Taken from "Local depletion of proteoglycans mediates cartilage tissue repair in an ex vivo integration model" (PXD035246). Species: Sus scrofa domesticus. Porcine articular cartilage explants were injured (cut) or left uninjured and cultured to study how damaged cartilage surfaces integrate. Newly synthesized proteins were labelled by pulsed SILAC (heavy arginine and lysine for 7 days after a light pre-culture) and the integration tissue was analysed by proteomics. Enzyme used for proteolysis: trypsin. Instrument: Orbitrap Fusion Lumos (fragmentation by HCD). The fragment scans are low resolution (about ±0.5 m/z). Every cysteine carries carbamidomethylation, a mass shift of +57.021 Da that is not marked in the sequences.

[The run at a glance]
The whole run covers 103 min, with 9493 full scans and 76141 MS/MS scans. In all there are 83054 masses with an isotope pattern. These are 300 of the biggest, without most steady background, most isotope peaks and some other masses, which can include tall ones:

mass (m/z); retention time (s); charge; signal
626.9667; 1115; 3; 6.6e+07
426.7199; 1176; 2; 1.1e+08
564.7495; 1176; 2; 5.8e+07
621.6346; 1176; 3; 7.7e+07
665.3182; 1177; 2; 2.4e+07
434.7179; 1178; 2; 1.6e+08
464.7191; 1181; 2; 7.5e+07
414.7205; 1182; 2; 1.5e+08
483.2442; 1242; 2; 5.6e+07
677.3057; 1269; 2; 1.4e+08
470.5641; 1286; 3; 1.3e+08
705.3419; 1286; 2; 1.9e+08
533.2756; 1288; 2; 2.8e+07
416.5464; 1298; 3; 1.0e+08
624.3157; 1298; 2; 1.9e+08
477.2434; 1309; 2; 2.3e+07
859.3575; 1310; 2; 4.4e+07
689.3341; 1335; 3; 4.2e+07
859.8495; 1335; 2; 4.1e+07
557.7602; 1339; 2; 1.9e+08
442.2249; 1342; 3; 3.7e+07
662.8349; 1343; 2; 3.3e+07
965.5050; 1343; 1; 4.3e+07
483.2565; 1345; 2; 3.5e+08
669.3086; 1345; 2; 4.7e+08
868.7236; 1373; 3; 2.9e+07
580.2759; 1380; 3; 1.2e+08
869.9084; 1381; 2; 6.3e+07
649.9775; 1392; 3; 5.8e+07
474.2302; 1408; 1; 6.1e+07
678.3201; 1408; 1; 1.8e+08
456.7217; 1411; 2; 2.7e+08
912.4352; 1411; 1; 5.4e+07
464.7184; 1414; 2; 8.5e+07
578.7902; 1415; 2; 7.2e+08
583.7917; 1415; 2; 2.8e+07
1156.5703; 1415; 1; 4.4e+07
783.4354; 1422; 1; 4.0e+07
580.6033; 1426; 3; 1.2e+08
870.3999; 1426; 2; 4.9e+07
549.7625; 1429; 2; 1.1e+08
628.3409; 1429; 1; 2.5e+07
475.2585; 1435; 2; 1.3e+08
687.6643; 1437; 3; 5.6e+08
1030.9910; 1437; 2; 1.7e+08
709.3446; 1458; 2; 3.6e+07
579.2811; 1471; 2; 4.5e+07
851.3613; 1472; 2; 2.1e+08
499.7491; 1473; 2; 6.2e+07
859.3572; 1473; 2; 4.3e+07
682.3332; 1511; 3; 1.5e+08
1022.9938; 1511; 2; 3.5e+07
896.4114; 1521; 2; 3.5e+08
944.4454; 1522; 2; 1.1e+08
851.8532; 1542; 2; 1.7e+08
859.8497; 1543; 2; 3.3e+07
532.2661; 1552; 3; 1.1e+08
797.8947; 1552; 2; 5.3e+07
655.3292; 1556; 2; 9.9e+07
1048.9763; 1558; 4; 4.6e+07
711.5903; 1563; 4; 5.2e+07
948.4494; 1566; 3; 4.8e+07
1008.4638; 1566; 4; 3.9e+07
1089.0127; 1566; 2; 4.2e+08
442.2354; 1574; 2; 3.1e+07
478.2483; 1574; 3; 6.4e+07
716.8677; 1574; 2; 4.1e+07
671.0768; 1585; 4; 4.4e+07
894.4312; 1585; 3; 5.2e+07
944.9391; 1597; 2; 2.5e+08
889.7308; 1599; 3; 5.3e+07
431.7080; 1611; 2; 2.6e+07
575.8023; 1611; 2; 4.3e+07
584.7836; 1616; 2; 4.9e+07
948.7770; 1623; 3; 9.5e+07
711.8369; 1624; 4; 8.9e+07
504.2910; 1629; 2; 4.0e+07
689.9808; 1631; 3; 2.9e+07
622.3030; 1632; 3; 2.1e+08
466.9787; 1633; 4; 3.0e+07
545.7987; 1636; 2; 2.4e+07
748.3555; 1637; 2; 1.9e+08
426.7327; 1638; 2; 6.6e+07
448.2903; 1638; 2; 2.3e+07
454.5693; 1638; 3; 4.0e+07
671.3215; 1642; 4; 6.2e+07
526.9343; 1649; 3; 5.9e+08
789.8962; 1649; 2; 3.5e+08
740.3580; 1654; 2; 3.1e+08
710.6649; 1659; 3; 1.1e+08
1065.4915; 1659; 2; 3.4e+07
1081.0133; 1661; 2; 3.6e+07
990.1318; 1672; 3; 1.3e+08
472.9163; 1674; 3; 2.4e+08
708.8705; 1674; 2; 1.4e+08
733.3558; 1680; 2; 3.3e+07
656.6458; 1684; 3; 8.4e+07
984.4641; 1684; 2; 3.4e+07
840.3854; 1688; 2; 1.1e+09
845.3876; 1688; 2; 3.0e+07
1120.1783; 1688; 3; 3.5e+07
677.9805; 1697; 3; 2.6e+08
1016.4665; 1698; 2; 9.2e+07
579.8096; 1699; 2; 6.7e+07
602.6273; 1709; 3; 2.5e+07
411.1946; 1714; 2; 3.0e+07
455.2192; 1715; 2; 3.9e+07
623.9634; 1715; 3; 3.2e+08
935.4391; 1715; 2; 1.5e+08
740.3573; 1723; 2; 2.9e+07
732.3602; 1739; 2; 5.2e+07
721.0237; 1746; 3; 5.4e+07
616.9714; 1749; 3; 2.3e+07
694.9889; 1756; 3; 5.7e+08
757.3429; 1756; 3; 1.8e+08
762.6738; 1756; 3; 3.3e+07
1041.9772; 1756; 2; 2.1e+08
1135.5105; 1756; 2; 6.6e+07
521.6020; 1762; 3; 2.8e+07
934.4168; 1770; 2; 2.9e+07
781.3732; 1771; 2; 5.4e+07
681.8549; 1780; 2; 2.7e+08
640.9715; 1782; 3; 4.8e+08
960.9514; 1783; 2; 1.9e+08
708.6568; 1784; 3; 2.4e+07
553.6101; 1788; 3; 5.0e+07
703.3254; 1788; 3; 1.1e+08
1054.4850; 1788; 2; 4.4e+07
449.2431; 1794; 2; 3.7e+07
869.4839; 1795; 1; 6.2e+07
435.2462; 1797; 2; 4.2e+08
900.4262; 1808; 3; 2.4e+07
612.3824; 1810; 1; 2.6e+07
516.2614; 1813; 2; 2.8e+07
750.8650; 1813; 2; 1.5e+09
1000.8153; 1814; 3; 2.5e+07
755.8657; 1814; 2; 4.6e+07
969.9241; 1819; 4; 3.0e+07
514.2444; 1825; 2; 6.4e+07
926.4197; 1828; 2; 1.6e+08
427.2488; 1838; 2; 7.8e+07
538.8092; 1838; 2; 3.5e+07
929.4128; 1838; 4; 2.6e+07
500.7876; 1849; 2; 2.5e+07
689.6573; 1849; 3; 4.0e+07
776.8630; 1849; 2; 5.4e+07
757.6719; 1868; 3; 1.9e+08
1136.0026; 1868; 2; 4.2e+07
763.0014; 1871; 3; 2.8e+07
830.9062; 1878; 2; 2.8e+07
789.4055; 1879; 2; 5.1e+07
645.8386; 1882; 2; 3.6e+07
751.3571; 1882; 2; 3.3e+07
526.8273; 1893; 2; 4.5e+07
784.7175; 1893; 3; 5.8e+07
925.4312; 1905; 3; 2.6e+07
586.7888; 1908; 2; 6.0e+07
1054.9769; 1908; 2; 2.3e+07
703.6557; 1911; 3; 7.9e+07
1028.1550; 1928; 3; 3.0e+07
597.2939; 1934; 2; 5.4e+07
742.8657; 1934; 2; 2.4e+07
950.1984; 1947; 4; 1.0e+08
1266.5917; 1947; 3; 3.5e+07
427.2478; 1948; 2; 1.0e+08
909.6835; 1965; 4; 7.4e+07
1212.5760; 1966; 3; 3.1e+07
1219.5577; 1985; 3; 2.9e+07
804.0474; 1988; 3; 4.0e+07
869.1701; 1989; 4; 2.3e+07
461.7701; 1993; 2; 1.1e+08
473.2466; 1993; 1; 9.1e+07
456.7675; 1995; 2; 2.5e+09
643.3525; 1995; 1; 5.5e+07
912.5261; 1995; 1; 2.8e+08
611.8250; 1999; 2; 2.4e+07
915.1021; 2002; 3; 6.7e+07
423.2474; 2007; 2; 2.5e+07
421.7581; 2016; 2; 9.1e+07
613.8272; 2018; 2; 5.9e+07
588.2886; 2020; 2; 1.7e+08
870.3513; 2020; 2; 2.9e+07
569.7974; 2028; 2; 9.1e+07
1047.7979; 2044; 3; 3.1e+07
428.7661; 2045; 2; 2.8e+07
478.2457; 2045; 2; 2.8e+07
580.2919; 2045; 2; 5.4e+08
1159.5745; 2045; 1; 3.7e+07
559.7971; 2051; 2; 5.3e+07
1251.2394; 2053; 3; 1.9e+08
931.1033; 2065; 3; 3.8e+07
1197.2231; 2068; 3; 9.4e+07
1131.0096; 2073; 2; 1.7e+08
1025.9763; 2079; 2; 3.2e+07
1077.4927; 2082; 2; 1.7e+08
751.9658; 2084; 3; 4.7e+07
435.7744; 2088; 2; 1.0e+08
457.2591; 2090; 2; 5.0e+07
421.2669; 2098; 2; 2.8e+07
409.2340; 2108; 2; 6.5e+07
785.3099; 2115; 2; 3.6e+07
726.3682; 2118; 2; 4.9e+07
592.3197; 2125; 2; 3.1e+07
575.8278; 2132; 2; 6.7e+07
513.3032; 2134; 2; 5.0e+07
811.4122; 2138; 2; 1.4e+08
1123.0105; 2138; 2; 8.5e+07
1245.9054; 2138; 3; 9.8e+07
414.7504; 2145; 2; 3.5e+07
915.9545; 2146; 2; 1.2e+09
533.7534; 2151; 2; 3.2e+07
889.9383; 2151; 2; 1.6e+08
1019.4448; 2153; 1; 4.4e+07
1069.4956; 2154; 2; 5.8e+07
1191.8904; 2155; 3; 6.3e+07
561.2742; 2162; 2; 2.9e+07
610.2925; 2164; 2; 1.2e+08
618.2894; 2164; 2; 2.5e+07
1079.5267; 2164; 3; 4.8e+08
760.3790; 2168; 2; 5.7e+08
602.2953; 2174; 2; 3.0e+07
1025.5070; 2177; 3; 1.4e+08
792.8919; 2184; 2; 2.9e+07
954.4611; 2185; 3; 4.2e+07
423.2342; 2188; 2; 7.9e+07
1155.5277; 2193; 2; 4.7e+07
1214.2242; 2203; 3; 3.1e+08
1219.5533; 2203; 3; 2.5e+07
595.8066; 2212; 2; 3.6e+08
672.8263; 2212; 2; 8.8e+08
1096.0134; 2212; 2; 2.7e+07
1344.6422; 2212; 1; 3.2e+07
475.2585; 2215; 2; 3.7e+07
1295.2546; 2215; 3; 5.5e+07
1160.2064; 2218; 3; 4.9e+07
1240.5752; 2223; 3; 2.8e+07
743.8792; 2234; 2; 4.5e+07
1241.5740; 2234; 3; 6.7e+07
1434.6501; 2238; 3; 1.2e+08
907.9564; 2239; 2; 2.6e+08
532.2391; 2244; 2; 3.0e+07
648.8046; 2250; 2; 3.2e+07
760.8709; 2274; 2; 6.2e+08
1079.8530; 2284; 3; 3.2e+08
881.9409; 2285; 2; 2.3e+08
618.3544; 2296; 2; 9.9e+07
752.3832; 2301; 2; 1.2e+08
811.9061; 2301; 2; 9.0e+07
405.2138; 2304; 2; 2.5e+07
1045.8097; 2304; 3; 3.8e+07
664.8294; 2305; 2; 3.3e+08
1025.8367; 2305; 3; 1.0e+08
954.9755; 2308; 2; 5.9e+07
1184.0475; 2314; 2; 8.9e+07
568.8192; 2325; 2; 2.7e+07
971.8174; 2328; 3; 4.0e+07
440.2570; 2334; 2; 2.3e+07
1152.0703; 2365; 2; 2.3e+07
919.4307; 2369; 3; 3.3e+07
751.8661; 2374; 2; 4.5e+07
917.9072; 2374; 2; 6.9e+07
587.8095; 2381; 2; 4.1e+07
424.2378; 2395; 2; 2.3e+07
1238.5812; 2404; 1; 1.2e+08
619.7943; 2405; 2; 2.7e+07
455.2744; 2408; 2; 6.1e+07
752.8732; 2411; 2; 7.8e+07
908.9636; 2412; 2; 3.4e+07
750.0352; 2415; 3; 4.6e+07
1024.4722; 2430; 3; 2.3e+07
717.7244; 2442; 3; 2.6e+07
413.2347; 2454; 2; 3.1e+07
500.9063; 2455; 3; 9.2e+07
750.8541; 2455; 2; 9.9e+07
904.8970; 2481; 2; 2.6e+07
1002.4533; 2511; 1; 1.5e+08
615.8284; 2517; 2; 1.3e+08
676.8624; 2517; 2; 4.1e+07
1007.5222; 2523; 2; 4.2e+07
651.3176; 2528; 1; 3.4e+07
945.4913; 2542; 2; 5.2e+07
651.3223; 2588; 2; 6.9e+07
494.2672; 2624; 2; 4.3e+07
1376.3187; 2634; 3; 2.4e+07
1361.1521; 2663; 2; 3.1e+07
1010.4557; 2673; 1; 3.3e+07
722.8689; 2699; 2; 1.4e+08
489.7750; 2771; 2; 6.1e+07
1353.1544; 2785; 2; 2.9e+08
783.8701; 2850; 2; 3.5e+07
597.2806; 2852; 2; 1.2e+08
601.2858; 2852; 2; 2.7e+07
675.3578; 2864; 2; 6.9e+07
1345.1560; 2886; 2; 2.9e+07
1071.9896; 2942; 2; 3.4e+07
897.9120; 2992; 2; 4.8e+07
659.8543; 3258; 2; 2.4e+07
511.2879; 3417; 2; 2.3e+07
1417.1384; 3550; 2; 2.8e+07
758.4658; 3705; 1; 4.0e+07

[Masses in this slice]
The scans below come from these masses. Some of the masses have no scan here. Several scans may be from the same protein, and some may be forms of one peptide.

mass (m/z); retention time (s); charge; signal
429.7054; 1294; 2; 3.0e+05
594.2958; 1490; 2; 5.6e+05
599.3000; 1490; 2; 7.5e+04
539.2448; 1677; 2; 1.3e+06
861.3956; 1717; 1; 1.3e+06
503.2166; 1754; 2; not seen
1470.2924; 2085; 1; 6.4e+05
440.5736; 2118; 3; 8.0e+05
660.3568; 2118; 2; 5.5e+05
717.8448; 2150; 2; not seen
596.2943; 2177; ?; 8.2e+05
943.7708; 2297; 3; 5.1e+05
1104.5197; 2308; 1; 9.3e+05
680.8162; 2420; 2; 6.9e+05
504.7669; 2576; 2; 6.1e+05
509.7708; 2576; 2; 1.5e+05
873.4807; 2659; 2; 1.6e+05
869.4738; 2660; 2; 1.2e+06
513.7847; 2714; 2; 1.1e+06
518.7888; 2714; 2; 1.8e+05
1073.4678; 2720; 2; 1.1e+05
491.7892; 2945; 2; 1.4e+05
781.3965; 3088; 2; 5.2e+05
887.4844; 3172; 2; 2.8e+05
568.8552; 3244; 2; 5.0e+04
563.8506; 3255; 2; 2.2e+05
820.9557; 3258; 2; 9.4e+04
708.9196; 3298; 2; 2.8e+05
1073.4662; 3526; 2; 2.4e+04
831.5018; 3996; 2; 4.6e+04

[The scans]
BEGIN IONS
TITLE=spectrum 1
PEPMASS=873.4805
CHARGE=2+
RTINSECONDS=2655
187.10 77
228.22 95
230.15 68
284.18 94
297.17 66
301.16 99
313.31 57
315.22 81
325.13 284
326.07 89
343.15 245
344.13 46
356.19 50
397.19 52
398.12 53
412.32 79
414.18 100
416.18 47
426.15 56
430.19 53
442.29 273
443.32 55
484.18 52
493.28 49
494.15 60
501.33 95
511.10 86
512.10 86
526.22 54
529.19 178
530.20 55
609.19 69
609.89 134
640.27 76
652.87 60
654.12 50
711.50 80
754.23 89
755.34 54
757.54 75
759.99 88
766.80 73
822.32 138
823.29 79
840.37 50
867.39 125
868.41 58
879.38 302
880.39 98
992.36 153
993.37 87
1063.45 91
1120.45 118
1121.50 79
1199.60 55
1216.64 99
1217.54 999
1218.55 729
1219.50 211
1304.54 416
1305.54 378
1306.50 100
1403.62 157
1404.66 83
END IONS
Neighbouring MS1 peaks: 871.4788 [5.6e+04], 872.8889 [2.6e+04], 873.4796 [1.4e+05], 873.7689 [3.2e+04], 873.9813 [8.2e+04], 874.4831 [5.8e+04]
Putative peptide: LTQVSPGALGPAQELEK(+8) (confidence 0.99)
From: Chondroadherin-like protein (CHADL, A0A8D1R436)
Ion assignments:
1217.54 y12
1218.55 y12 isotope
1304.54 y13
1305.54 y13 isotope
879.38 y8
325.13 b3-H2O
442.29 b4
343.15 b3
529.19 b5
1403.62 y14
992.36 y9
822.32 y7
867.39 b9
1120.45 y11
414.18 a4
880.39 y8 isotope
284.18 y2
1063.45 y10
754.23 b8
993.37 y9 isotope
512.10 b5-NH3
511.10 b5-H2O
1404.66 y14 isotope
315.22 a3
1121.50 y11 isotope
823.29 y7 isotope
187.10 a2
609.19 b6-NH3
652.87 y13++
868.41 b9 isotope
443.32 b4 isotope
1199.60 y12-H2O
530.20 b5 isotope
755.34 b8 isotope
526.22 y4
397.19 y3

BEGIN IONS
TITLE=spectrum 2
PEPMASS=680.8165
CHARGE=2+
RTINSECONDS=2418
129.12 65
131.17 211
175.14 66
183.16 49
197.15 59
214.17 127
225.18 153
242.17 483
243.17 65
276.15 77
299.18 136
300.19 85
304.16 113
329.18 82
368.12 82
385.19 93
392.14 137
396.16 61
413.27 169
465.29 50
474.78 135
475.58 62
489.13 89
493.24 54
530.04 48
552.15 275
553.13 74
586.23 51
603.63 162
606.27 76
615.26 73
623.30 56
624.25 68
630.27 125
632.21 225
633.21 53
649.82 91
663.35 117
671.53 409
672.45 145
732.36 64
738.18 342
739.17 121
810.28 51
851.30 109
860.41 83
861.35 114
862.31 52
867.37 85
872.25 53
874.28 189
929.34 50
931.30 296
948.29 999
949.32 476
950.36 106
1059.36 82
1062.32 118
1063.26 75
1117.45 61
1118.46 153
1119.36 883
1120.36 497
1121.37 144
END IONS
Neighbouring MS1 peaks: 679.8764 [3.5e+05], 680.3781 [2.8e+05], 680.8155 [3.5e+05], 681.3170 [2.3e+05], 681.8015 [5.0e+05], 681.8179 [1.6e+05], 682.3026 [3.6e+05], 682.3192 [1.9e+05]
Putative peptide: LQGNPLWCGCR (confidence 0.99)
From: Chondroadherin-like protein (CHADL, A0A8D1R436)
Ion assignments:
948.29 y7
1119.36 y9
1120.36 y9 isotope
242.17 b2
949.32 y7 isotope
671.53 p-H2O++
738.18 y5
931.30 y7-NH3
552.15 y4
413.27 b4
225.18 b2-NH3
392.14 y3
299.18 b3
474.78 y7++
214.17 a2
739.17 y5 isotope
1062.32 y8
851.30 y6
385.19 a4
606.27 b6-NH3
1063.26 y8 isotope
553.13 y4 isotope
624.25 y10++
175.14 y1
396.16 b4-NH3
623.30 b6
493.24 b5-NH3

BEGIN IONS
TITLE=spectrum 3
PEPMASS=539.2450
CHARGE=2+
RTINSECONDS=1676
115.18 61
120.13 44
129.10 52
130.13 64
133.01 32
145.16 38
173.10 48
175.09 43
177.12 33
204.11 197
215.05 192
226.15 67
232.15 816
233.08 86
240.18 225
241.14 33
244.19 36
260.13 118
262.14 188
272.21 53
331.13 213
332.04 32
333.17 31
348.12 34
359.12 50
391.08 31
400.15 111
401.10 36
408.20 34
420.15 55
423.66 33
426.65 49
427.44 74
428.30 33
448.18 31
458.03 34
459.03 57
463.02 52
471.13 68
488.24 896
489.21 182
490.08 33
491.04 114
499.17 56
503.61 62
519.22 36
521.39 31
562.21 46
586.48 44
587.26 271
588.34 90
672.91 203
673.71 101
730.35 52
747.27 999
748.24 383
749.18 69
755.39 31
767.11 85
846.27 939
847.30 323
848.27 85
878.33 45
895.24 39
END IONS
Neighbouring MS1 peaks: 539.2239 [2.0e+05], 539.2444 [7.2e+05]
Putative peptide: ACVCVPESR (confidence 0.99)
From: Chondroadherin-like protein (CHADL, A0A8D1R436)
Ion assignments:
747.27 y6
846.27 y7
488.24 y4
232.15 b2
748.24 y6 isotope
847.30 y7 isotope
587.26 y5
331.13 b3
204.11 a2
215.05 b2-NH3
262.14 y2
489.21 y4 isotope
491.04 b4
588.34 y5 isotope
730.35 y6-NH3
562.21 a5
175.09 y1
244.19 y2-H2O
423.66 y7++
391.08 y3

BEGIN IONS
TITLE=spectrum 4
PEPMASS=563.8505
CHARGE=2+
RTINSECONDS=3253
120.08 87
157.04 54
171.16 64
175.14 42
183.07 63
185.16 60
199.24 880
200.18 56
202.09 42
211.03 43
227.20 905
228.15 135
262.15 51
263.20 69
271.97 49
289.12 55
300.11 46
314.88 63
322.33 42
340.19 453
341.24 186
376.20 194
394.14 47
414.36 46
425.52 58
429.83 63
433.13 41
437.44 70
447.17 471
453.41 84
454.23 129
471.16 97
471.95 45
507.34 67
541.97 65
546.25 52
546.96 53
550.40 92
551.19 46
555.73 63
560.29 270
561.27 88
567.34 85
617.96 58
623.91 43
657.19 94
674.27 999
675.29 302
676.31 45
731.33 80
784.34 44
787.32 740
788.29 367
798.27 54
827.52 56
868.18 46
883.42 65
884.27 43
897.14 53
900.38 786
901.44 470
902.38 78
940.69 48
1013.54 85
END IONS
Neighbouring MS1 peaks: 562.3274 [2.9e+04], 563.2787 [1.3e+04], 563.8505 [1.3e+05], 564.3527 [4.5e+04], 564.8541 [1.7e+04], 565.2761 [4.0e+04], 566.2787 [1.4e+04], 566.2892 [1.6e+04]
Putative peptide: LLLLNLASNR (confidence 0.99)
From: Chondroadherin-like protein (CHADL, A0A8D1R436)
Ion assignments:
674.27 y6
227.20 b2
199.24 a2
900.38 y8
787.32 y7
447.17 y4
901.44 y8 isotope
340.19 b3
788.29 y7 isotope
675.29 y6 isotope
560.29 y5
376.20 y3
657.19 y6-NH3
550.40 b5-NH3
561.27 y5 isotope
1013.54 y9
567.34 b5
453.41 b4
507.34 y9++
883.42 y8-NH3
289.12 y2
157.04 y1-H2O
394.14 y7++
884.27 y8-NH3 isotope
175.14 y1
322.33 b3-H2O

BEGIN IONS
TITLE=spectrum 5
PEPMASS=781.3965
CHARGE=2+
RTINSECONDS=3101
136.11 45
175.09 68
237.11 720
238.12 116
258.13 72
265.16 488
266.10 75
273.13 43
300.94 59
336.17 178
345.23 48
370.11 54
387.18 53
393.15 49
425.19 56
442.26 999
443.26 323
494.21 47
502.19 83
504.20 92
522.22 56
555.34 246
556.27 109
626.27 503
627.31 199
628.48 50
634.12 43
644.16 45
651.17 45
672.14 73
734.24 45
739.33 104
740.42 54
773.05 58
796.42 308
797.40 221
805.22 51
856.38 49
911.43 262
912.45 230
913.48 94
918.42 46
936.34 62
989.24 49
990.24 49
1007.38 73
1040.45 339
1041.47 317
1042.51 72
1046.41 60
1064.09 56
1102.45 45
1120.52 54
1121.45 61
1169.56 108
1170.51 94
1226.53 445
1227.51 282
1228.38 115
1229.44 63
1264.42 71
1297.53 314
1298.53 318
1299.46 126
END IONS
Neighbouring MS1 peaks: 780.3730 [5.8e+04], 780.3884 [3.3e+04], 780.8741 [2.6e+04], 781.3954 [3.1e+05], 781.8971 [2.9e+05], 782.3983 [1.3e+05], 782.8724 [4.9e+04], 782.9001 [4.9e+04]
Putative peptide: TYAGEEDGLALPGLR (confidence 0.99)
From: Chondroadherin-like protein (CHADL, A0A8D1R436)
Ion assignments:
442.26 y4
237.11 a2
626.27 y6
265.16 b2
1226.53 y12
1040.45 y10
443.26 y4 isotope
1298.53 y13 isotope
1297.53 y13
796.42 y8
1227.51 y12 isotope
911.43 y9
555.34 y5
627.31 y6 isotope
336.17 b3
556.27 y5 isotope
1169.56 y11
739.33 y7
1170.51 y11 isotope
504.20 b5-H2O
1007.38 b10
175.09 y1
936.34 b9
425.19 y4-NH3
522.22 b5
370.11 y7++
1120.52 b11
740.42 y7 isotope
805.22 b8-H2O
393.15 b4
989.24 b10-H2O
345.23 y3
494.21 a5
918.42 b9-H2O
651.17 b6
1102.45 b11-H2O
136.11 imm. Y
634.12 b6-NH3

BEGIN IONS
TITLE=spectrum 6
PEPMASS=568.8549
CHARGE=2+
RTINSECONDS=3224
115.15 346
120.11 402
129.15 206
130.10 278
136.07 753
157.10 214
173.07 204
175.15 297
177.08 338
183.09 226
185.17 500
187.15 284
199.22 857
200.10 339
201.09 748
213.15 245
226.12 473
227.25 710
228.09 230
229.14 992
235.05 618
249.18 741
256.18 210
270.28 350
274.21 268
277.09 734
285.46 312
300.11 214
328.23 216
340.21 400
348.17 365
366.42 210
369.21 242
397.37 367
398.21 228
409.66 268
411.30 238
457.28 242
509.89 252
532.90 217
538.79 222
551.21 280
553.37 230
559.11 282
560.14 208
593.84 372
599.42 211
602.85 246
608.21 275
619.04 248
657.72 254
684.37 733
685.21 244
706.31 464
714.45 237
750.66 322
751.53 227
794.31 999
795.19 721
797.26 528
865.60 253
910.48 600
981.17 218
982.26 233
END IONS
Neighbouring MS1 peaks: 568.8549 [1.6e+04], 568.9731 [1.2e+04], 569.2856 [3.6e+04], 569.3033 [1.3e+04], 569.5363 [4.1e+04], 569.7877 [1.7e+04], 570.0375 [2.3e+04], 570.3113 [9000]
Compared with scan 4, the neutral mass is about 10.01 Da heavier. Shared peaks include scan 4's b2 and b3. Shifted by that mass: that scan's y1 to 185.17, y4 to 457.28, y6 to 684.37, y7 to 797.26, y8 to 910.48.
Putative peptide: LLLLNLASNR(+10) (confidence 0.99)
From: Chondroadherin-like protein (CHADL, A0A8D1R436)
Ion assignments:
199.22 a2
684.37 y6
227.25 b2
910.48 y8
797.26 y7
185.17 y1
340.21 b3
685.21 y6 isotope
457.28 y4
369.21 y3-NH3
553.37 y5-NH3

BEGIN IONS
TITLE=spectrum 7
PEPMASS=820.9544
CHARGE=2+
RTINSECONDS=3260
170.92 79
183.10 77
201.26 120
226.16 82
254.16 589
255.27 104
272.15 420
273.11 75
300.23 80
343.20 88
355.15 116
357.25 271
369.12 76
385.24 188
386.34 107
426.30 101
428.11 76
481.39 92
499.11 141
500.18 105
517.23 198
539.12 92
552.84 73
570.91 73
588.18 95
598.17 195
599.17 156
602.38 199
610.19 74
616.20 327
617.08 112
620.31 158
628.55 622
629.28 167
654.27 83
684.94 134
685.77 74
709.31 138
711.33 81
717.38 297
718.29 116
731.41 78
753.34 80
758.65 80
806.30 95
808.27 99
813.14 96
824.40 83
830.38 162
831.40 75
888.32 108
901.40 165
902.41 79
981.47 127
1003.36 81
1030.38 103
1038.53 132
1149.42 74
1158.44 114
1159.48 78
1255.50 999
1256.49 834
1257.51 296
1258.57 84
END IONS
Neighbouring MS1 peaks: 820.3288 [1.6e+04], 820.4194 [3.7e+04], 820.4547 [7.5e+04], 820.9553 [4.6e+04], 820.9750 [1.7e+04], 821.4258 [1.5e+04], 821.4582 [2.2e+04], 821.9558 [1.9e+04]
Putative peptide: LSALPQEALDGLGSLR via the M+1 peak (confidence 0.99)
From: Chondroadherin-like protein (CHADL, A0A8D1R436)
Ion assignments:
1255.50 y12
1256.49 y12 isotope
628.55 y12++
254.16 b3-H2O
272.15 b3
717.38 y7
357.25 a4 or y3-H2O
602.38 y6
385.24 b4
901.40 y9
830.38 y8
684.94 y13++
1038.53 b10
201.26 b2
718.29 y7 isotope
711.33 a7 or y14-H2O++
902.41 y9 isotope
183.10 b2-H2O
831.40 y8 isotope
570.91 y11-H2O++

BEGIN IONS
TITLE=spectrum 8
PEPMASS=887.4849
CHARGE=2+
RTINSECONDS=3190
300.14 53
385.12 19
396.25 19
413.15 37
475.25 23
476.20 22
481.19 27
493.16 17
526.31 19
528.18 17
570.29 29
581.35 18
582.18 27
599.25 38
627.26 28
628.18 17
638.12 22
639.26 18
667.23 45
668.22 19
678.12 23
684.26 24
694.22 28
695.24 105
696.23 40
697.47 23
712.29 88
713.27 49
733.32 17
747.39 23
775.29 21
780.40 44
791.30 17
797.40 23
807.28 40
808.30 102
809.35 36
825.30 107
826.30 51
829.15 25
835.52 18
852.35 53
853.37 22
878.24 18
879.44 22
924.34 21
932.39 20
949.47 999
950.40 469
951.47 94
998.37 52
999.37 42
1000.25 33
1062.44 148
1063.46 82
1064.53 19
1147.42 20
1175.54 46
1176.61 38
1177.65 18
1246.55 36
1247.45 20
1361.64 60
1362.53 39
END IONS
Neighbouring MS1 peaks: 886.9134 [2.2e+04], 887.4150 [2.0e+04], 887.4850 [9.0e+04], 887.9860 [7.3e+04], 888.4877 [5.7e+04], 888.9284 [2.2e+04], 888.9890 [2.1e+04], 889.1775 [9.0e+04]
Putative peptide: GNQLDALLPPQGPGQLR (confidence 0.99)
From: Chondroadherin-like protein (CHADL, A0A8D1R436)
Ion assignments:
949.47 y9
950.40 y9 isotope
1062.44 y10
825.30 b8
695.24 b7-NH3
808.30 b8-NH3
712.29 b7
1063.46 y10 isotope
1361.64 y13
300.14 b3
852.35 y8
826.30 b8 isotope
713.27 b7 isotope
1175.54 y11
696.23 b7-NH3 isotope
807.28 b8-H2O
1362.53 y13 isotope
599.25 b6
413.15 b4
809.35 b8-NH3 isotope
1246.55 y12
570.29 y5
627.26 y6
694.22 b7-H2O
582.18 b6-NH3
684.26 a7
797.40 a8
475.25 y9++
853.37 y8 isotope
1247.45 y12 isotope
528.18 b5

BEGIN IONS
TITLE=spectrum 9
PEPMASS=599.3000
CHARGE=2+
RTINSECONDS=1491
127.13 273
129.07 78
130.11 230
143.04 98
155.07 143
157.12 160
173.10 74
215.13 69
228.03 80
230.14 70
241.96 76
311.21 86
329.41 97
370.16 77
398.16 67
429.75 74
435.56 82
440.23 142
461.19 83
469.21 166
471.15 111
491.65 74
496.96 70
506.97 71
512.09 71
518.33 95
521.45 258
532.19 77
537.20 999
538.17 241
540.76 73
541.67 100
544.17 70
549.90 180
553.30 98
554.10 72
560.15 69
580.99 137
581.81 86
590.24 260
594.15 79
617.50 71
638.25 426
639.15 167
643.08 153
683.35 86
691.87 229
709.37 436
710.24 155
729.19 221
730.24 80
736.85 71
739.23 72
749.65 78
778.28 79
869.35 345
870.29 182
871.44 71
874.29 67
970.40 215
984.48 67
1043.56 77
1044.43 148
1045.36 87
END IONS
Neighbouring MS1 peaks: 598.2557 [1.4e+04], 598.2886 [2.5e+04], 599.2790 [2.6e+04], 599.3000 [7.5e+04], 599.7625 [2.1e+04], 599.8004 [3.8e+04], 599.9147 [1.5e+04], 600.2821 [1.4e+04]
Putative peptide: VGATCATPPSAR(+10) (confidence 0.99)
From: Chondroadherin-like protein (CHADL, A0A8D1R436)
Ion assignments:
537.20 y5
709.37 y7
638.25 y6
869.35 y8
590.24 p-H2O++
521.45 y10++
538.17 y5 isotope
970.40 y9
870.29 y8 isotope
549.90 y11++
639.15 y6 isotope
157.12 b2
710.24 y7 isotope
440.23 y4
471.15 b5-H2O
311.21 b4-H2O
461.19 a5
228.03 b3
129.07 a2
532.19 a6
560.15 b6

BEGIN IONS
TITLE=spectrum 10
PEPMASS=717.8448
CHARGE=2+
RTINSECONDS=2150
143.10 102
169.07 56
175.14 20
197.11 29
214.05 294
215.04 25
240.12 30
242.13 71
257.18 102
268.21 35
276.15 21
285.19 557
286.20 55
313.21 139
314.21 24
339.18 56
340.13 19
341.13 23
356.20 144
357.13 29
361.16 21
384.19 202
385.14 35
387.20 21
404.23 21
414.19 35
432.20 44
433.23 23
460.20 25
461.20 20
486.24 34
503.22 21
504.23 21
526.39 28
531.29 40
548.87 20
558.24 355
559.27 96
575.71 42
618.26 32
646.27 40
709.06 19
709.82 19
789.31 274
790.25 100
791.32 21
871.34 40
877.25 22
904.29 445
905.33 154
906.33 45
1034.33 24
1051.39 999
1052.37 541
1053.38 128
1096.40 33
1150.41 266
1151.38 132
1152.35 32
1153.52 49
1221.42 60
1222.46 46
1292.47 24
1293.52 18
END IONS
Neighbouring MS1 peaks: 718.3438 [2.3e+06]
Putative peptide: AAAAVFDACPGGATR (confidence 0.99)
From: Chondroadherin-like protein (CHADL, A0A8D1R436)
Ion assignments:
1051.39 y10
285.19 b4
1052.37 y10 isotope
904.29 y9
558.24 y6
214.05 b3
789.31 y8
1150.41 y11
384.19 b5
905.33 y9 isotope
356.20 a5
1151.38 y11 isotope
143.10 b2
257.18 a4
790.25 y8 isotope
559.27 y6 isotope
1221.42 y12
1222.46 y12 isotope
575.71 y11++
646.27 b7
531.29 b6
385.14 b5 isotope
618.26 a7
526.39 y10++
1292.47 y13
1034.33 y10-NH3
877.25 b9
404.23 y4
387.20 y4-NH3
503.22 a6
276.15 y2
175.14 y1
461.20 y5
1293.52 y13 isotope

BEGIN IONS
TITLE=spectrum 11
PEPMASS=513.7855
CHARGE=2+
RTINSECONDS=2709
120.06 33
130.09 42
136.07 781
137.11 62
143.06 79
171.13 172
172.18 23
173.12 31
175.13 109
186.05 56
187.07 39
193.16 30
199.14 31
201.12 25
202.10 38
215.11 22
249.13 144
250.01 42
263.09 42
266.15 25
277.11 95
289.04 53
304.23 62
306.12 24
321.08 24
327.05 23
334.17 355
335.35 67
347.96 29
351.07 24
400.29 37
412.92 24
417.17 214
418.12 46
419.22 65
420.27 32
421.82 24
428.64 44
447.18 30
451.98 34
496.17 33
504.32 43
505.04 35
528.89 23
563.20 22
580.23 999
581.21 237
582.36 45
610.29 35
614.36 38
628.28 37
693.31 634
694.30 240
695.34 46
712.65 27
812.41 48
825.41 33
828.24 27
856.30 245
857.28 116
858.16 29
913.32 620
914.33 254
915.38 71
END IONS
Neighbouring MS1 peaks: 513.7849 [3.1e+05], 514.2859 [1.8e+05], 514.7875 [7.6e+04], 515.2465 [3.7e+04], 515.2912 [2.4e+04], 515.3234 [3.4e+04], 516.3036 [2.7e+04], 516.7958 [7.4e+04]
Putative peptide: LGYLYLER (confidence 0.99)
From: Chondroadherin-like protein (CHADL, A0A8D1R436)
Ion assignments:
580.23 y4
136.07 imm. Y
693.31 y5
913.32 y7
334.17 b3
914.33 y7 isotope
856.30 y6
694.30 y5 isotope
581.21 y4 isotope
417.17 y3
171.13 b2
857.28 y6 isotope
175.13 y1
143.06 a2
304.23 y2
418.12 y3 isotope
610.29 b5
447.18 b4
306.12 a3
563.20 y4-NH3

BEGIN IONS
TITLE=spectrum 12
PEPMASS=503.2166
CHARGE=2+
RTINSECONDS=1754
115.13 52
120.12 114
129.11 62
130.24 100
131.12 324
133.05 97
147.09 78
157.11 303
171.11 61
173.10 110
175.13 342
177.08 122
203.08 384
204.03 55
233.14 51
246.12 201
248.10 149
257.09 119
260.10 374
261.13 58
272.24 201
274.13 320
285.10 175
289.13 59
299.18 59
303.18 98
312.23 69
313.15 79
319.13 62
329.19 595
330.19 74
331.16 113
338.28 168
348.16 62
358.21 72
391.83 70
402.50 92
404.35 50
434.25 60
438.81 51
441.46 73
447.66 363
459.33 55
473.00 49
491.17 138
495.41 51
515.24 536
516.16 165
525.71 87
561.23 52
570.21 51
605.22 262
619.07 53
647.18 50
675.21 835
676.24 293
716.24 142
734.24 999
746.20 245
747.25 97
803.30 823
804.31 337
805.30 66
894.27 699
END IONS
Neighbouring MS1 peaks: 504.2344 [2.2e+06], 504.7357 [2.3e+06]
Putative peptide: SDGACWGPR (confidence 0.99)
From: Chondroadherin-like protein (CHADL, A0A8D1R436)
Ion assignments:
734.24 b7
675.21 y5
803.30 y7
329.19 y3
515.24 y4
203.08 b2
260.10 b3
175.13 y1
804.31 y7 isotope
157.11 y1-H2O
676.24 y5 isotope
746.20 y6
272.24 y2
338.28 y5++
516.16 y4 isotope
716.24 b7-H2O
491.17 b5
331.16 b4
747.25 y6 isotope
402.50 y7++
313.15 b4-H2O
312.23 y3-NH3

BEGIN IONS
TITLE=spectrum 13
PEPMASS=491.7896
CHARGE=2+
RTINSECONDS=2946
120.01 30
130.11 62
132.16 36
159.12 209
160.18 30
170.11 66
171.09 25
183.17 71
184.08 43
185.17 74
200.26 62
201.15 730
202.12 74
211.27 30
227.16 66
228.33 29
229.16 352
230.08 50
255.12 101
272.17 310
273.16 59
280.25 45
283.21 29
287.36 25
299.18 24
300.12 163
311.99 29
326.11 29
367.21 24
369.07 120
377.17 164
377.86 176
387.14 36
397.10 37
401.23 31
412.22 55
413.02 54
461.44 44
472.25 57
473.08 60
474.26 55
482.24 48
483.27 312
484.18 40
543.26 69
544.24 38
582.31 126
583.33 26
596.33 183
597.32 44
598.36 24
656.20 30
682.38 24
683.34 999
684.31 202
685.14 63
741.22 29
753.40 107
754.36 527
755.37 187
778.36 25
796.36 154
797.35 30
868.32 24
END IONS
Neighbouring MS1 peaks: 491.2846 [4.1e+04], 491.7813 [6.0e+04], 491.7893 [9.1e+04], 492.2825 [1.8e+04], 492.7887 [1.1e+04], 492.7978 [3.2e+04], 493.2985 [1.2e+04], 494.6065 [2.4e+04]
Putative peptide: WLTGLNLR(+10) (confidence 0.99)
From: Chondroadherin-like protein (CHADL, A0A8D1R436)
Ion assignments:
683.34 y6
272.17 a2
684.31 y6 isotope
300.12 b2
796.36 y7
582.31 y5
185.17 y1
412.22 y3
401.23 b3
797.35 y7 isotope
583.33 y5 isotope
778.36 y7-H2O

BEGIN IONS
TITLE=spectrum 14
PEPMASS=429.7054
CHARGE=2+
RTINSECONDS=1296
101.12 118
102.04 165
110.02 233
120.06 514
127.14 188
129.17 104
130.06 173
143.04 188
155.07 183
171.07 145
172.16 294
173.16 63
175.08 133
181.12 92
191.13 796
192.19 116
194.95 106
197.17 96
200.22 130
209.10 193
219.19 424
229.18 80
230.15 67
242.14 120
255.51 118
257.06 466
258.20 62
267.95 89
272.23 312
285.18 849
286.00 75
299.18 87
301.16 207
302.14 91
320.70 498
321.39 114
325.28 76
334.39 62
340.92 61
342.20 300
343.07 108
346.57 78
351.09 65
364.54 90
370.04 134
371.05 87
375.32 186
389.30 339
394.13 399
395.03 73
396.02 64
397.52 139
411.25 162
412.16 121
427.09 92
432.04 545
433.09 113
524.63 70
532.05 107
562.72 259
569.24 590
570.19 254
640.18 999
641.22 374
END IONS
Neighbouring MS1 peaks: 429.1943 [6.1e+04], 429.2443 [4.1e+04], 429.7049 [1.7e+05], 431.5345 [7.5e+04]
Putative peptide: AFAHCPR (confidence 0.99)
From: Chondroadherin-like protein (CHADL, A0A8D1R436)
Ion assignments:
640.18 y5
285.18 y4++
191.13 a2
569.24 y4
432.04 y3
120.06 imm. F
320.70 y5++
219.19 b2
394.13 y6++
641.22 y5 isotope
272.23 y2
570.19 y4 isotope
110.02 imm. H
175.08 y1
433.09 y3 isotope
427.09 b4

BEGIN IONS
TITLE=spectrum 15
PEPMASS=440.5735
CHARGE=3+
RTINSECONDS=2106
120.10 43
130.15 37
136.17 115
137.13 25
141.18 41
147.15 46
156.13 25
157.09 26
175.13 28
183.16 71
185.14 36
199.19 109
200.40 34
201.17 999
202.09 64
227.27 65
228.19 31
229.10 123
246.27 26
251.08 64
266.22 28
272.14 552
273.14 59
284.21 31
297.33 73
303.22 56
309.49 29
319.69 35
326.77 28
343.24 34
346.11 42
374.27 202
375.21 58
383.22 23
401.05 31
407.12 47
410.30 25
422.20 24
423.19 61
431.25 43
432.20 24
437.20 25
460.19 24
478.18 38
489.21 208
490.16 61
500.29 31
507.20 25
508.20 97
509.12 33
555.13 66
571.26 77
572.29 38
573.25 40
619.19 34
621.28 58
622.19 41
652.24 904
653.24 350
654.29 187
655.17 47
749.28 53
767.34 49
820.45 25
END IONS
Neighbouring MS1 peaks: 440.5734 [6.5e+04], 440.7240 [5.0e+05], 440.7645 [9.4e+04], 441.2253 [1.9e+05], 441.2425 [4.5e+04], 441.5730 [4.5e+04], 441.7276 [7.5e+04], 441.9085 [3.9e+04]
Putative peptide: LEHGALQALDPR (confidence 0.95)
From: Chondroadherin-like protein (CHADL, A0A8D1R436)
Ion assignments:
272.14 y2
508.20 b5
571.26 y5
621.28 b6
749.28 b7
573.25 b11++
572.29 y5 isotope
509.12 b5 isotope
500.29 y4
175.13 y1
157.09 y1-H2O
437.20 b4
820.45 b8

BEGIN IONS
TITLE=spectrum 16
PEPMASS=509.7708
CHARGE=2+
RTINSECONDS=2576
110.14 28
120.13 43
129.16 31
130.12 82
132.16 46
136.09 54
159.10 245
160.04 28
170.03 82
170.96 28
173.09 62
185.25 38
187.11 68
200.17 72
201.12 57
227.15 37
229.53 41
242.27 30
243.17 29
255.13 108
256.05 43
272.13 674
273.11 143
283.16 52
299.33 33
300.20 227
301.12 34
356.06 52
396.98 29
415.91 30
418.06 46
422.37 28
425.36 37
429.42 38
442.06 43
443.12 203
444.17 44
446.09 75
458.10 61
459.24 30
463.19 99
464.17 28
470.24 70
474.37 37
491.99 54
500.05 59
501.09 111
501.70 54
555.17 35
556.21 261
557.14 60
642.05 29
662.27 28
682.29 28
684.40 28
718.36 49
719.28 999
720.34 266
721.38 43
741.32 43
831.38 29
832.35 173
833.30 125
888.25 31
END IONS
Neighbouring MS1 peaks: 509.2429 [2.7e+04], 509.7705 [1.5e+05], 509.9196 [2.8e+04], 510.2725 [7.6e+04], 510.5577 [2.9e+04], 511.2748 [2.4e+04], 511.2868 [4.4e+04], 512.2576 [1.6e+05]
Putative peptide: WLYLSGNR(+10) (confidence 0.99)
From: Chondroadherin-like protein (CHADL, A0A8D1R436)
Ion assignments:
719.28 y6
272.13 a2
720.34 b6
556.21 y5
300.20 b2
443.12 y4
832.35 y7
463.19 b3
557.14 y5 isotope
136.09 imm. Y
356.06 y3
444.17 y4 isotope
721.38 b6 isotope
464.17 b3 isotope

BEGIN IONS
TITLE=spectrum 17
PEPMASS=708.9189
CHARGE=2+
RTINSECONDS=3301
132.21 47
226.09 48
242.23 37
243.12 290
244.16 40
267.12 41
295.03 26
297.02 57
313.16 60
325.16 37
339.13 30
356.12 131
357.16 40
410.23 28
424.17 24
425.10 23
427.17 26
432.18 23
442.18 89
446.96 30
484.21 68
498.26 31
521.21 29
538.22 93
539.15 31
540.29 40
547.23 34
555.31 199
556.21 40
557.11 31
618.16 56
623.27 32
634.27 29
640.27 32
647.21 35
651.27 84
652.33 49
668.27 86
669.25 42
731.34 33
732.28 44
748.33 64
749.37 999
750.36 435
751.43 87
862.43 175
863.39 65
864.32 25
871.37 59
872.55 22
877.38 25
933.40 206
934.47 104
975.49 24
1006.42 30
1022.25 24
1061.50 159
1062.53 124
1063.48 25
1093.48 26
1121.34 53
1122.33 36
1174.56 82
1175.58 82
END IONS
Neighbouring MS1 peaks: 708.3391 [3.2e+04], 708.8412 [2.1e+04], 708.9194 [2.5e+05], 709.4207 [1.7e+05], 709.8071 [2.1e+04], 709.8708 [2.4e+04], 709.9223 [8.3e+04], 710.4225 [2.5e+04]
Putative peptide: NQLQALPPLPGLR (confidence 0.99)
From: Chondroadherin-like protein (CHADL, A0A8D1R436)
Ion assignments:
749.37 y7
750.36 y7 isotope
243.12 b2
933.40 y9
555.31 y5
862.43 y8 or b8
1061.50 y10
356.12 b3
1062.53 y10 isotope
934.47 y9 isotope
538.22 b5-NH3 or y5-NH3
442.18 y4
668.27 b6
651.27 b6-NH3
1174.56 y11
484.21 b4
748.33 b7-NH3
226.09 b2-NH3
732.28 y7-NH3
669.25 b6 isotope
357.16 b3 isotope
556.21 y5 isotope
731.34 y7-H2O
640.27 a6
339.13 b3-NH3
634.27 y6-H2O
975.49 b9
424.17 y4-H2O

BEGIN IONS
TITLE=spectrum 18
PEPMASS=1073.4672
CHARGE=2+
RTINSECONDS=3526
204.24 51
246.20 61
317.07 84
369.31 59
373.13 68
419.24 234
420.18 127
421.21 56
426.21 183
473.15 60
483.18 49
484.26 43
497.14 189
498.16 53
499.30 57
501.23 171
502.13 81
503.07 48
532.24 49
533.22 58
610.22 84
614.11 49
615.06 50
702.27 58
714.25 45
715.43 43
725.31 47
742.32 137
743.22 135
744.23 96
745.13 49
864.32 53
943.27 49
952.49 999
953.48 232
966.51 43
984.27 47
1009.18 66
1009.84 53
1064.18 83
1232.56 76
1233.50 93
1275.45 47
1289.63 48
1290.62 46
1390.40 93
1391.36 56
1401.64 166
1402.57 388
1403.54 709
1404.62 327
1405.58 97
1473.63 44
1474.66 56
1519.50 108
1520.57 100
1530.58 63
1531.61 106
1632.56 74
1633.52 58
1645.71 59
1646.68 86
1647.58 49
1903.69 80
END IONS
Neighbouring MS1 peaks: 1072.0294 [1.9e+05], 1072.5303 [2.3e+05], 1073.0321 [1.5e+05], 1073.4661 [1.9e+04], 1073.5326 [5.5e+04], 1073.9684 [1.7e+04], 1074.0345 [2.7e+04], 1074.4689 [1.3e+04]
Putative peptide: CPGAGALEDEEEEEELAAAR (confidence 0.85)
From: Chondroadherin-like protein (CHADL, A0A8D1R436)
Ion assignments:
497.14 b6-NH3
501.23 y5
742.32 y7-NH3
1519.50 y13
1520.57 y13 isotope
1390.40 y12
610.22 b7-NH3
317.07 y3
1064.18 p-H2O++
1632.56 y14
246.20 y2
1645.71 b15
1633.52 y14 isotope
1391.36 y12 isotope
498.16 b6-NH3 isotope
483.18 y5-H2O
1275.45 y11

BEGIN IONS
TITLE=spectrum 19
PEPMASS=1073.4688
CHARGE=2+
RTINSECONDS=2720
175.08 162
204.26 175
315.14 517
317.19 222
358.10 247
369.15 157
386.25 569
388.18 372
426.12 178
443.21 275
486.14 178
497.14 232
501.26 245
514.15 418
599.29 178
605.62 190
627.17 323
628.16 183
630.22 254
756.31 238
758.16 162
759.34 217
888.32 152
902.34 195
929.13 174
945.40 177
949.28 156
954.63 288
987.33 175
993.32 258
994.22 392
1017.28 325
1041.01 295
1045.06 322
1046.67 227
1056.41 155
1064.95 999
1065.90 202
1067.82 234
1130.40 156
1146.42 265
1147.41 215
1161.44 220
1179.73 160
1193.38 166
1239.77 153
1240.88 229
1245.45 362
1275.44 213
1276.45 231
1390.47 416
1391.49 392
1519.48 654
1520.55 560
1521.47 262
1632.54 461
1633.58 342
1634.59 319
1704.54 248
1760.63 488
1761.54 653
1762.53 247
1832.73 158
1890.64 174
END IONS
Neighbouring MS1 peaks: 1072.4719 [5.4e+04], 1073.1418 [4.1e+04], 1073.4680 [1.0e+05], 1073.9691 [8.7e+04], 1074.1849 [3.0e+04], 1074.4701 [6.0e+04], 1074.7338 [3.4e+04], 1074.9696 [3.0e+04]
The same precursor as scan 18, but 13 min earlier. Shared peaks include scan 18's y3, y5, y11, y12, y13 and y14.
Putative peptide: CPGAGALEDEEEEEELAAAR (confidence 0.99)
From: Chondroadherin-like protein (CHADL, A0A8D1R436)
Ion assignments:
1519.48 y13
1761.54 y16 isotope
386.25 b4
1520.55 y13 isotope
315.14 b3
1760.63 y16
1632.54 y14
514.15 b6
1390.47 y12
1391.49 y12 isotope
388.18 y4
1633.58 y14 isotope
1017.28 y9
627.17 b7
443.21 b5
1146.42 y10
993.32 y19++
630.22 y6
358.10 a4
501.26 y5
756.31 b8
317.19 y3
759.34 y7
1147.41 y10 isotope
1275.44 y11
599.29 a7
486.14 a6
175.08 y1
888.32 y8

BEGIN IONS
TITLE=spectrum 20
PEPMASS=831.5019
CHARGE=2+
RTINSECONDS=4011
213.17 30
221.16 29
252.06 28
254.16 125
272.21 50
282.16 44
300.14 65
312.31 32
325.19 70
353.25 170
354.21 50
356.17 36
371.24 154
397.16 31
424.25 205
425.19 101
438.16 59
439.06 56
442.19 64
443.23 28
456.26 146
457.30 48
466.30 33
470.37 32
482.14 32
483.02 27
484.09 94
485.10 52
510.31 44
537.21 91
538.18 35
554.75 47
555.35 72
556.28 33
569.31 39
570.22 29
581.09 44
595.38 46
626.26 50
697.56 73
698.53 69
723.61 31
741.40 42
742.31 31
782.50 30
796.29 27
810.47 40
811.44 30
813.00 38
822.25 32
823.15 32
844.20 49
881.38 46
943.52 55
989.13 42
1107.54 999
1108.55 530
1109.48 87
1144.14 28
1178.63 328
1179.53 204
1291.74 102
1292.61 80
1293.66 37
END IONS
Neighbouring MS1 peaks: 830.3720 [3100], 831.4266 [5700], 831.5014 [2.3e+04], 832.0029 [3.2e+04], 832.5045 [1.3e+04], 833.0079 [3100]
Putative peptide: ALSVLAPEALAGLPALR (confidence 0.99)
From: Chondroadherin-like protein (CHADL, A0A8D1R436)
Ion assignments:
1107.54 y11
1108.55 y11 isotope
1178.63 y12
1179.53 y12 isotope
353.25 b4-H2O
371.24 b4
456.26 y4
254.16 b3-H2O
1291.74 y13
484.09 b5
537.21 b6-H2O
1292.61 y13 isotope
697.56 y7
555.35 b6
438.16 y4-H2O
626.26 y6
272.21 b3
457.30 y4 isotope
810.47 y8
569.31 y5
538.18 b6-H2O isotope
466.30 b5-H2O
556.28 b6 isotope

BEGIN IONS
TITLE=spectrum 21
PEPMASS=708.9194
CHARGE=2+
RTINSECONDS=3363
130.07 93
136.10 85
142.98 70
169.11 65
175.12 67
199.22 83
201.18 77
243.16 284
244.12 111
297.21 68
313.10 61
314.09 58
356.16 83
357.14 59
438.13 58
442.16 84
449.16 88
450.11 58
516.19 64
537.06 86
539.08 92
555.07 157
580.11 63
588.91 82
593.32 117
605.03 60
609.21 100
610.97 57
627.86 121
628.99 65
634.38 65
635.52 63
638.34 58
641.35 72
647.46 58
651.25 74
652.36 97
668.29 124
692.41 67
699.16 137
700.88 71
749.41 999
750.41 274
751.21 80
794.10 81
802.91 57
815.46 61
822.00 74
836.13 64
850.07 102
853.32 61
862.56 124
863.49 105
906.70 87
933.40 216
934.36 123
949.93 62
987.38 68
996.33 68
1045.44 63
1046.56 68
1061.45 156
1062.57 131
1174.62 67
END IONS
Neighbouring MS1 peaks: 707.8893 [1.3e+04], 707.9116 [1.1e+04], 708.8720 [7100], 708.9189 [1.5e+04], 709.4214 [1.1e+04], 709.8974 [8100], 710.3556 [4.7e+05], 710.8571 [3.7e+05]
The same precursor as scan 17. Shared peaks include scan 17's b2, b3, b6, y4, y7, y9, y10 and y11.
Putative peptide: NQLQALPPLPGLR (confidence 0.99)
From: Chondroadherin-like protein (CHADL, A0A8D1R436)
Ion assignments:
749.41 y7
243.16 b2
750.41 y7 isotope
933.40 y9
555.07 b5
1061.45 y10
1062.57 y10 isotope
668.29 b6
862.56 y8
934.36 y9 isotope
652.36 y6
537.06 b5-H2O
442.16 y4
356.16 b3
651.25 b6-NH3
1174.62 y11
175.12 y1
634.38 y6-H2O

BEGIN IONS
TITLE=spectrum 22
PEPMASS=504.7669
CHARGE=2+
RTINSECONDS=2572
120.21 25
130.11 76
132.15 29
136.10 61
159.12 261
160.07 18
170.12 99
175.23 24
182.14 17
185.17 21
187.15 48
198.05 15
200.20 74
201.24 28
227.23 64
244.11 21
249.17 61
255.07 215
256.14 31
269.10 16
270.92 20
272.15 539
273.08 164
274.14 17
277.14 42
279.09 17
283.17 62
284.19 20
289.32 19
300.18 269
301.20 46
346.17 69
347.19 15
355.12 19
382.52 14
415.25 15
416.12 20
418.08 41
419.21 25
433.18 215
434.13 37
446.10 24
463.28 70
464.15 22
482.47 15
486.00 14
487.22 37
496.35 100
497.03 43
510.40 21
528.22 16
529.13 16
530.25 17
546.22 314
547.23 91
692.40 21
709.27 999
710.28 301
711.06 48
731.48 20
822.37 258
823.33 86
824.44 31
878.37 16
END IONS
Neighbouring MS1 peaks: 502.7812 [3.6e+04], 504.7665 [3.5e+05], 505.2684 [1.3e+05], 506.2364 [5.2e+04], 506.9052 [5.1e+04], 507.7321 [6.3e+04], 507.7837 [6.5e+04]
Against scan 16, this peptide measures about 10.01 Da lighter. The peaks in common include scan 16's b2 and b3. Shifted by that mass: that scan's y3 to 346.17, y4 to 433.18, y5 to 546.22, y6 to 709.27, y7 to 822.37.
Putative peptide: WLYLSGNR (confidence 0.99)
From: Chondroadherin-like protein (CHADL, A0A8D1R436)
Ion assignments:
709.27 y6
272.15 a2
546.22 y5
710.28 y6 isotope
300.18 b2
822.37 y7
433.18 y4
547.23 y5 isotope
823.33 y7 isotope
463.28 b3
346.17 y3
136.10 imm. Y
434.13 y4 isotope
175.23 y1
464.15 b3 isotope

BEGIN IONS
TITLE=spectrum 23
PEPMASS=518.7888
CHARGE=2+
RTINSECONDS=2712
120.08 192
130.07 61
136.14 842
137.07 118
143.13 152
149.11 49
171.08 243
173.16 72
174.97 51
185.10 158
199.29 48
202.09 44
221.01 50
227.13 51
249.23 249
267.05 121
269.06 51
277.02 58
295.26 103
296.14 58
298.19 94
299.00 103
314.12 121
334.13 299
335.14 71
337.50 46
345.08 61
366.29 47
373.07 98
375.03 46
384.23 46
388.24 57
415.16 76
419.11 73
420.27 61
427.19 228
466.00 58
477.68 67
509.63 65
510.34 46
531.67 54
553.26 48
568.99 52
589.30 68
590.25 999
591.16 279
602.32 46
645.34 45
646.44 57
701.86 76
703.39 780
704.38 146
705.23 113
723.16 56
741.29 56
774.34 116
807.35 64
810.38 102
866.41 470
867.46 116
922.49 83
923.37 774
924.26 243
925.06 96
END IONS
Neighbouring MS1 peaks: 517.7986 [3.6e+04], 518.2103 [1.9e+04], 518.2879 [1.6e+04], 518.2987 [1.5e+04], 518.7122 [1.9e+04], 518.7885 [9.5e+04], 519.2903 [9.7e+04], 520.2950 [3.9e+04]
Against scan 11, the neutral mass is about 10.01 Da heavier. Recurring here: scan 11's b2 and b3. Moved by the same mass: scan 11's y1 to 185.10, y2 to 314.12, y3 to 427.19, y4 to 590.25, y5 to 703.39.
Putative peptide: LGYLYLER(+10) (confidence 0.99)
From: Chondroadherin-like protein (CHADL, A0A8D1R436)
Ion assignments:
590.25 y4
136.14 imm. Y
703.39 y5
923.37 y7
866.41 y6
334.13 b3
591.16 y4 isotope
924.26 y7 isotope
171.08 b2
427.19 y3
185.10 y1
143.13 a2
704.38 y5 isotope
314.12 y2
867.46 y6 isotope

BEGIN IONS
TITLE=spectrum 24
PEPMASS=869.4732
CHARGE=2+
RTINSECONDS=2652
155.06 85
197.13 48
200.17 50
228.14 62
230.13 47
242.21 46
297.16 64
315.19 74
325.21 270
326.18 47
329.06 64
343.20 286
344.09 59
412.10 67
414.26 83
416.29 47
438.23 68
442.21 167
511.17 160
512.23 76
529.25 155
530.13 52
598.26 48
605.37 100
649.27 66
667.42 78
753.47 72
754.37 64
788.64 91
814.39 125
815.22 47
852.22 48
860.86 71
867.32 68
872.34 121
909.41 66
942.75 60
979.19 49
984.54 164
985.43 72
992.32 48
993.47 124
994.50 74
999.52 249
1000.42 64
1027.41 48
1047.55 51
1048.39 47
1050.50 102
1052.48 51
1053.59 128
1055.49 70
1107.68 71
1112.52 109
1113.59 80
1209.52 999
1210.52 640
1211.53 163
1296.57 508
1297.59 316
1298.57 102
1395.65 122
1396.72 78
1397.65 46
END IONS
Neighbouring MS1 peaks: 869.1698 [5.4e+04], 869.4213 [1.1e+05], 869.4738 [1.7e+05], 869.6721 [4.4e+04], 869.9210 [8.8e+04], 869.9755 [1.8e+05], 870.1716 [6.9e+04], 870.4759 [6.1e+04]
Compared with scan 1, this peptide measures about 8.01 Da lighter. The peaks in common include scan 1's b3, b4, b5, b8 and b9. Shifted by that mass: that scan's y7 to 814.39, y9 to 984.54, y10 to 1055.49, y11 to 1112.52, y12 to 1209.52.
Putative peptide: LTQVSPGALGPAQELEK (confidence 0.99)
From: Chondroadherin-like protein (CHADL, A0A8D1R436)
Ion assignments:
1209.52 y12
1210.52 y12 isotope
1296.57 y13
1297.59 y13 isotope
343.20 b3
325.21 b3-H2O
442.21 b4
984.54 y9
511.17 b5-H2O
529.25 b5
814.39 y7
993.47 a11
1395.65 y14
1112.52 y11
605.37 y12++
414.26 a4
1113.59 y11 isotope
1396.72 y14 isotope
315.19 a3
985.43 y9 isotope
1055.49 y10
867.32 b9
754.37 b8
530.13 b5 isotope
197.13 b2-H2O
598.26 a6
815.22 y7 isotope

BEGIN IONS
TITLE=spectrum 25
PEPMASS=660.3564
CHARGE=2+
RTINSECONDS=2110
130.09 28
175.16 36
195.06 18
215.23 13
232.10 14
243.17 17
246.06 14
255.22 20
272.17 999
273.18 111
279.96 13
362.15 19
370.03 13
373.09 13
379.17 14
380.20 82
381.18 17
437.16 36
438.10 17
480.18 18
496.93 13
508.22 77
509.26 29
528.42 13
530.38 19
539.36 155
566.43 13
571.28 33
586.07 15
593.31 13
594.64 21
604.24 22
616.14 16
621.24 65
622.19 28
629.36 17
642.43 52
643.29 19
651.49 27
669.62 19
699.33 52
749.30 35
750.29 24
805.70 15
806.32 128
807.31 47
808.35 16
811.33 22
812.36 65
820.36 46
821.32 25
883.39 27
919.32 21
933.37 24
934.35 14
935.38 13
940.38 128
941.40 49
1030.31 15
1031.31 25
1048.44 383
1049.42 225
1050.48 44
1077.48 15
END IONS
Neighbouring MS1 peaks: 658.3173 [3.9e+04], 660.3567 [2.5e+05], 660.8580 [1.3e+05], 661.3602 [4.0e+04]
Same neutral mass as scan 15, in a different charge state and at about the same time. The peaks in common include that scan's b4, b5, b6, b7, b8, y1, y2 and y5.
Putative peptide: LEHGALQALDPR (confidence 0.99)
From: Chondroadherin-like protein (CHADL, A0A8D1R436)
Ion assignments:
272.17 y2
1048.44 b10
1049.42 b10 isotope
539.36 y10++
940.38 y9
380.20 b3
508.22 b5
621.24 b6
812.36 y7
699.33 y6
941.40 y9 isotope
820.36 b8
175.16 y1
437.16 b4
749.30 b7
571.28 y5
509.26 b5 isotope
622.19 b6 isotope
883.39 y8
651.49 p-H2O++
821.32 b8 isotope
933.37 b9
381.18 b3 isotope
934.35 b9 isotope

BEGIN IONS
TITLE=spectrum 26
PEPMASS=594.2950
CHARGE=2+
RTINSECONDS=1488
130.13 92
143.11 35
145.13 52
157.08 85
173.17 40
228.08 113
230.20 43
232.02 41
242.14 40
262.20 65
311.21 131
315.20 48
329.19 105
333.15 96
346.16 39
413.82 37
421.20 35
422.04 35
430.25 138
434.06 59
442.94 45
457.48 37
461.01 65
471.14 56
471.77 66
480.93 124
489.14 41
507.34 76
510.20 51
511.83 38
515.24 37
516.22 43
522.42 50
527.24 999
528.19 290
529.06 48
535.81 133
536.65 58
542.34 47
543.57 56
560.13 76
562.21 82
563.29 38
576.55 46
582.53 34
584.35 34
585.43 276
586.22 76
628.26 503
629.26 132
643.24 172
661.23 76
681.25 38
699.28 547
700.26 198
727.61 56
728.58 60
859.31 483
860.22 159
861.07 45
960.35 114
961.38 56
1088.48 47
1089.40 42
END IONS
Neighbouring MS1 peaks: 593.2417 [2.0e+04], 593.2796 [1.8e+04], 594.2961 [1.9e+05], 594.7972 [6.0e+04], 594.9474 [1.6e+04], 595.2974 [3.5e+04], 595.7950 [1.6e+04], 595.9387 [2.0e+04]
Compared with scan 9, the neutral mass is about 10.01 Da lighter. Shared peaks include that scan's b2, b3 and b6. Moved by the same mass: scan 9's y4 to 430.25, y5 to 527.24, y6 to 628.26, y7 to 699.28, y8 to 859.31.
Putative peptide: VGATCATPPSAR (confidence 0.99)
From: Chondroadherin-like protein (CHADL, A0A8D1R436)
Ion assignments:
527.24 y5
699.28 y7
628.26 y6
859.31 y8
528.19 y5 isotope
585.43 p-H2O++
700.26 y7 isotope
643.24 b7-H2O
860.22 y8 isotope
430.25 y4
535.81 y11-H2O++
629.26 y6 isotope
311.21 b4-H2O
480.93 y9++
960.35 y9
228.08 b3
329.19 b4
333.15 y3
157.08 b2
661.23 b7
560.13 b6
471.14 b5-H2O
961.38 y9 isotope
510.20 y5-NH3
1088.48 y11
516.22 y10++
489.14 b5
681.25 y7-H2O

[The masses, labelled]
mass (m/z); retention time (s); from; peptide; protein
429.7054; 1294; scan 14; AFAHCPR; CHADL
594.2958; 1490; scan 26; VGATCATPPSAR; CHADL
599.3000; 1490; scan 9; VGATCATPPSAR(+10); CHADL
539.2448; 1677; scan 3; ACVCVPESR; CHADL
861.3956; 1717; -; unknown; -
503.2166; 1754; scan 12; SDGACWGPR; CHADL
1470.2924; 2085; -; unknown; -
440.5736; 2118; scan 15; LEHGALQALDPR; CHADL
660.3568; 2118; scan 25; LEHGALQALDPR; CHADL
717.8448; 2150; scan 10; AAAAVFDACPGGATR; CHADL
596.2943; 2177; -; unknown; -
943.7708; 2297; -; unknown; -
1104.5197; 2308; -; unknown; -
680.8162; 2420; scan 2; LQGNPLWCGCR; CHADL
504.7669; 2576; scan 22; WLYLSGNR; CHADL
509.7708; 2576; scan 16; WLYLSGNR(+10); CHADL
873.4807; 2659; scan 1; LTQVSPGALGPAQELEK(+8); CHADL
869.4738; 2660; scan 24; LTQVSPGALGPAQELEK; CHADL
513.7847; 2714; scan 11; LGYLYLER; CHADL
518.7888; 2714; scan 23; LGYLYLER(+10); CHADL
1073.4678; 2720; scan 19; CPGAGALEDEEEEEELAAAR; CHADL
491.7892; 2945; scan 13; WLTGLNLR(+10); CHADL
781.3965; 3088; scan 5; TYAGEEDGLALPGLR; CHADL
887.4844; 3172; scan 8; GNQLDALLPPQGPGQLR; CHADL
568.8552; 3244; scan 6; LLLLNLASNR(+10); CHADL
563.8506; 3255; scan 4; LLLLNLASNR; CHADL
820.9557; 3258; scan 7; LSALPQEALDGLGSLR via the M+1 peak; CHADL
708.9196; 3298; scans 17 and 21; NQLQALPPLPGLR; CHADL
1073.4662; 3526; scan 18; CPGAGALEDEEEEEELAAAR; CHADL
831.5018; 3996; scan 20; ALSVLAPEALAGLPALR; CHADL

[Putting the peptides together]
- Scans 1, 2, 3, 4, 5, 6, 7, 8, 9, 10, 11, 12, 13, 14, 15, 16, 17, 18, 19, 20, 21, 22, 23, 24, 25 and 26: 18 peptides of Chondroadherin-like protein (CHADL, A0A8D1R436). These scans cover residues 109-134, 190-206, 240-254, 258-276, 284-300, 304-314, 329-337, 354-373, 393-401, 493-500, 543-567, 647-659, 683-702 and 708-722 of its 756 residues.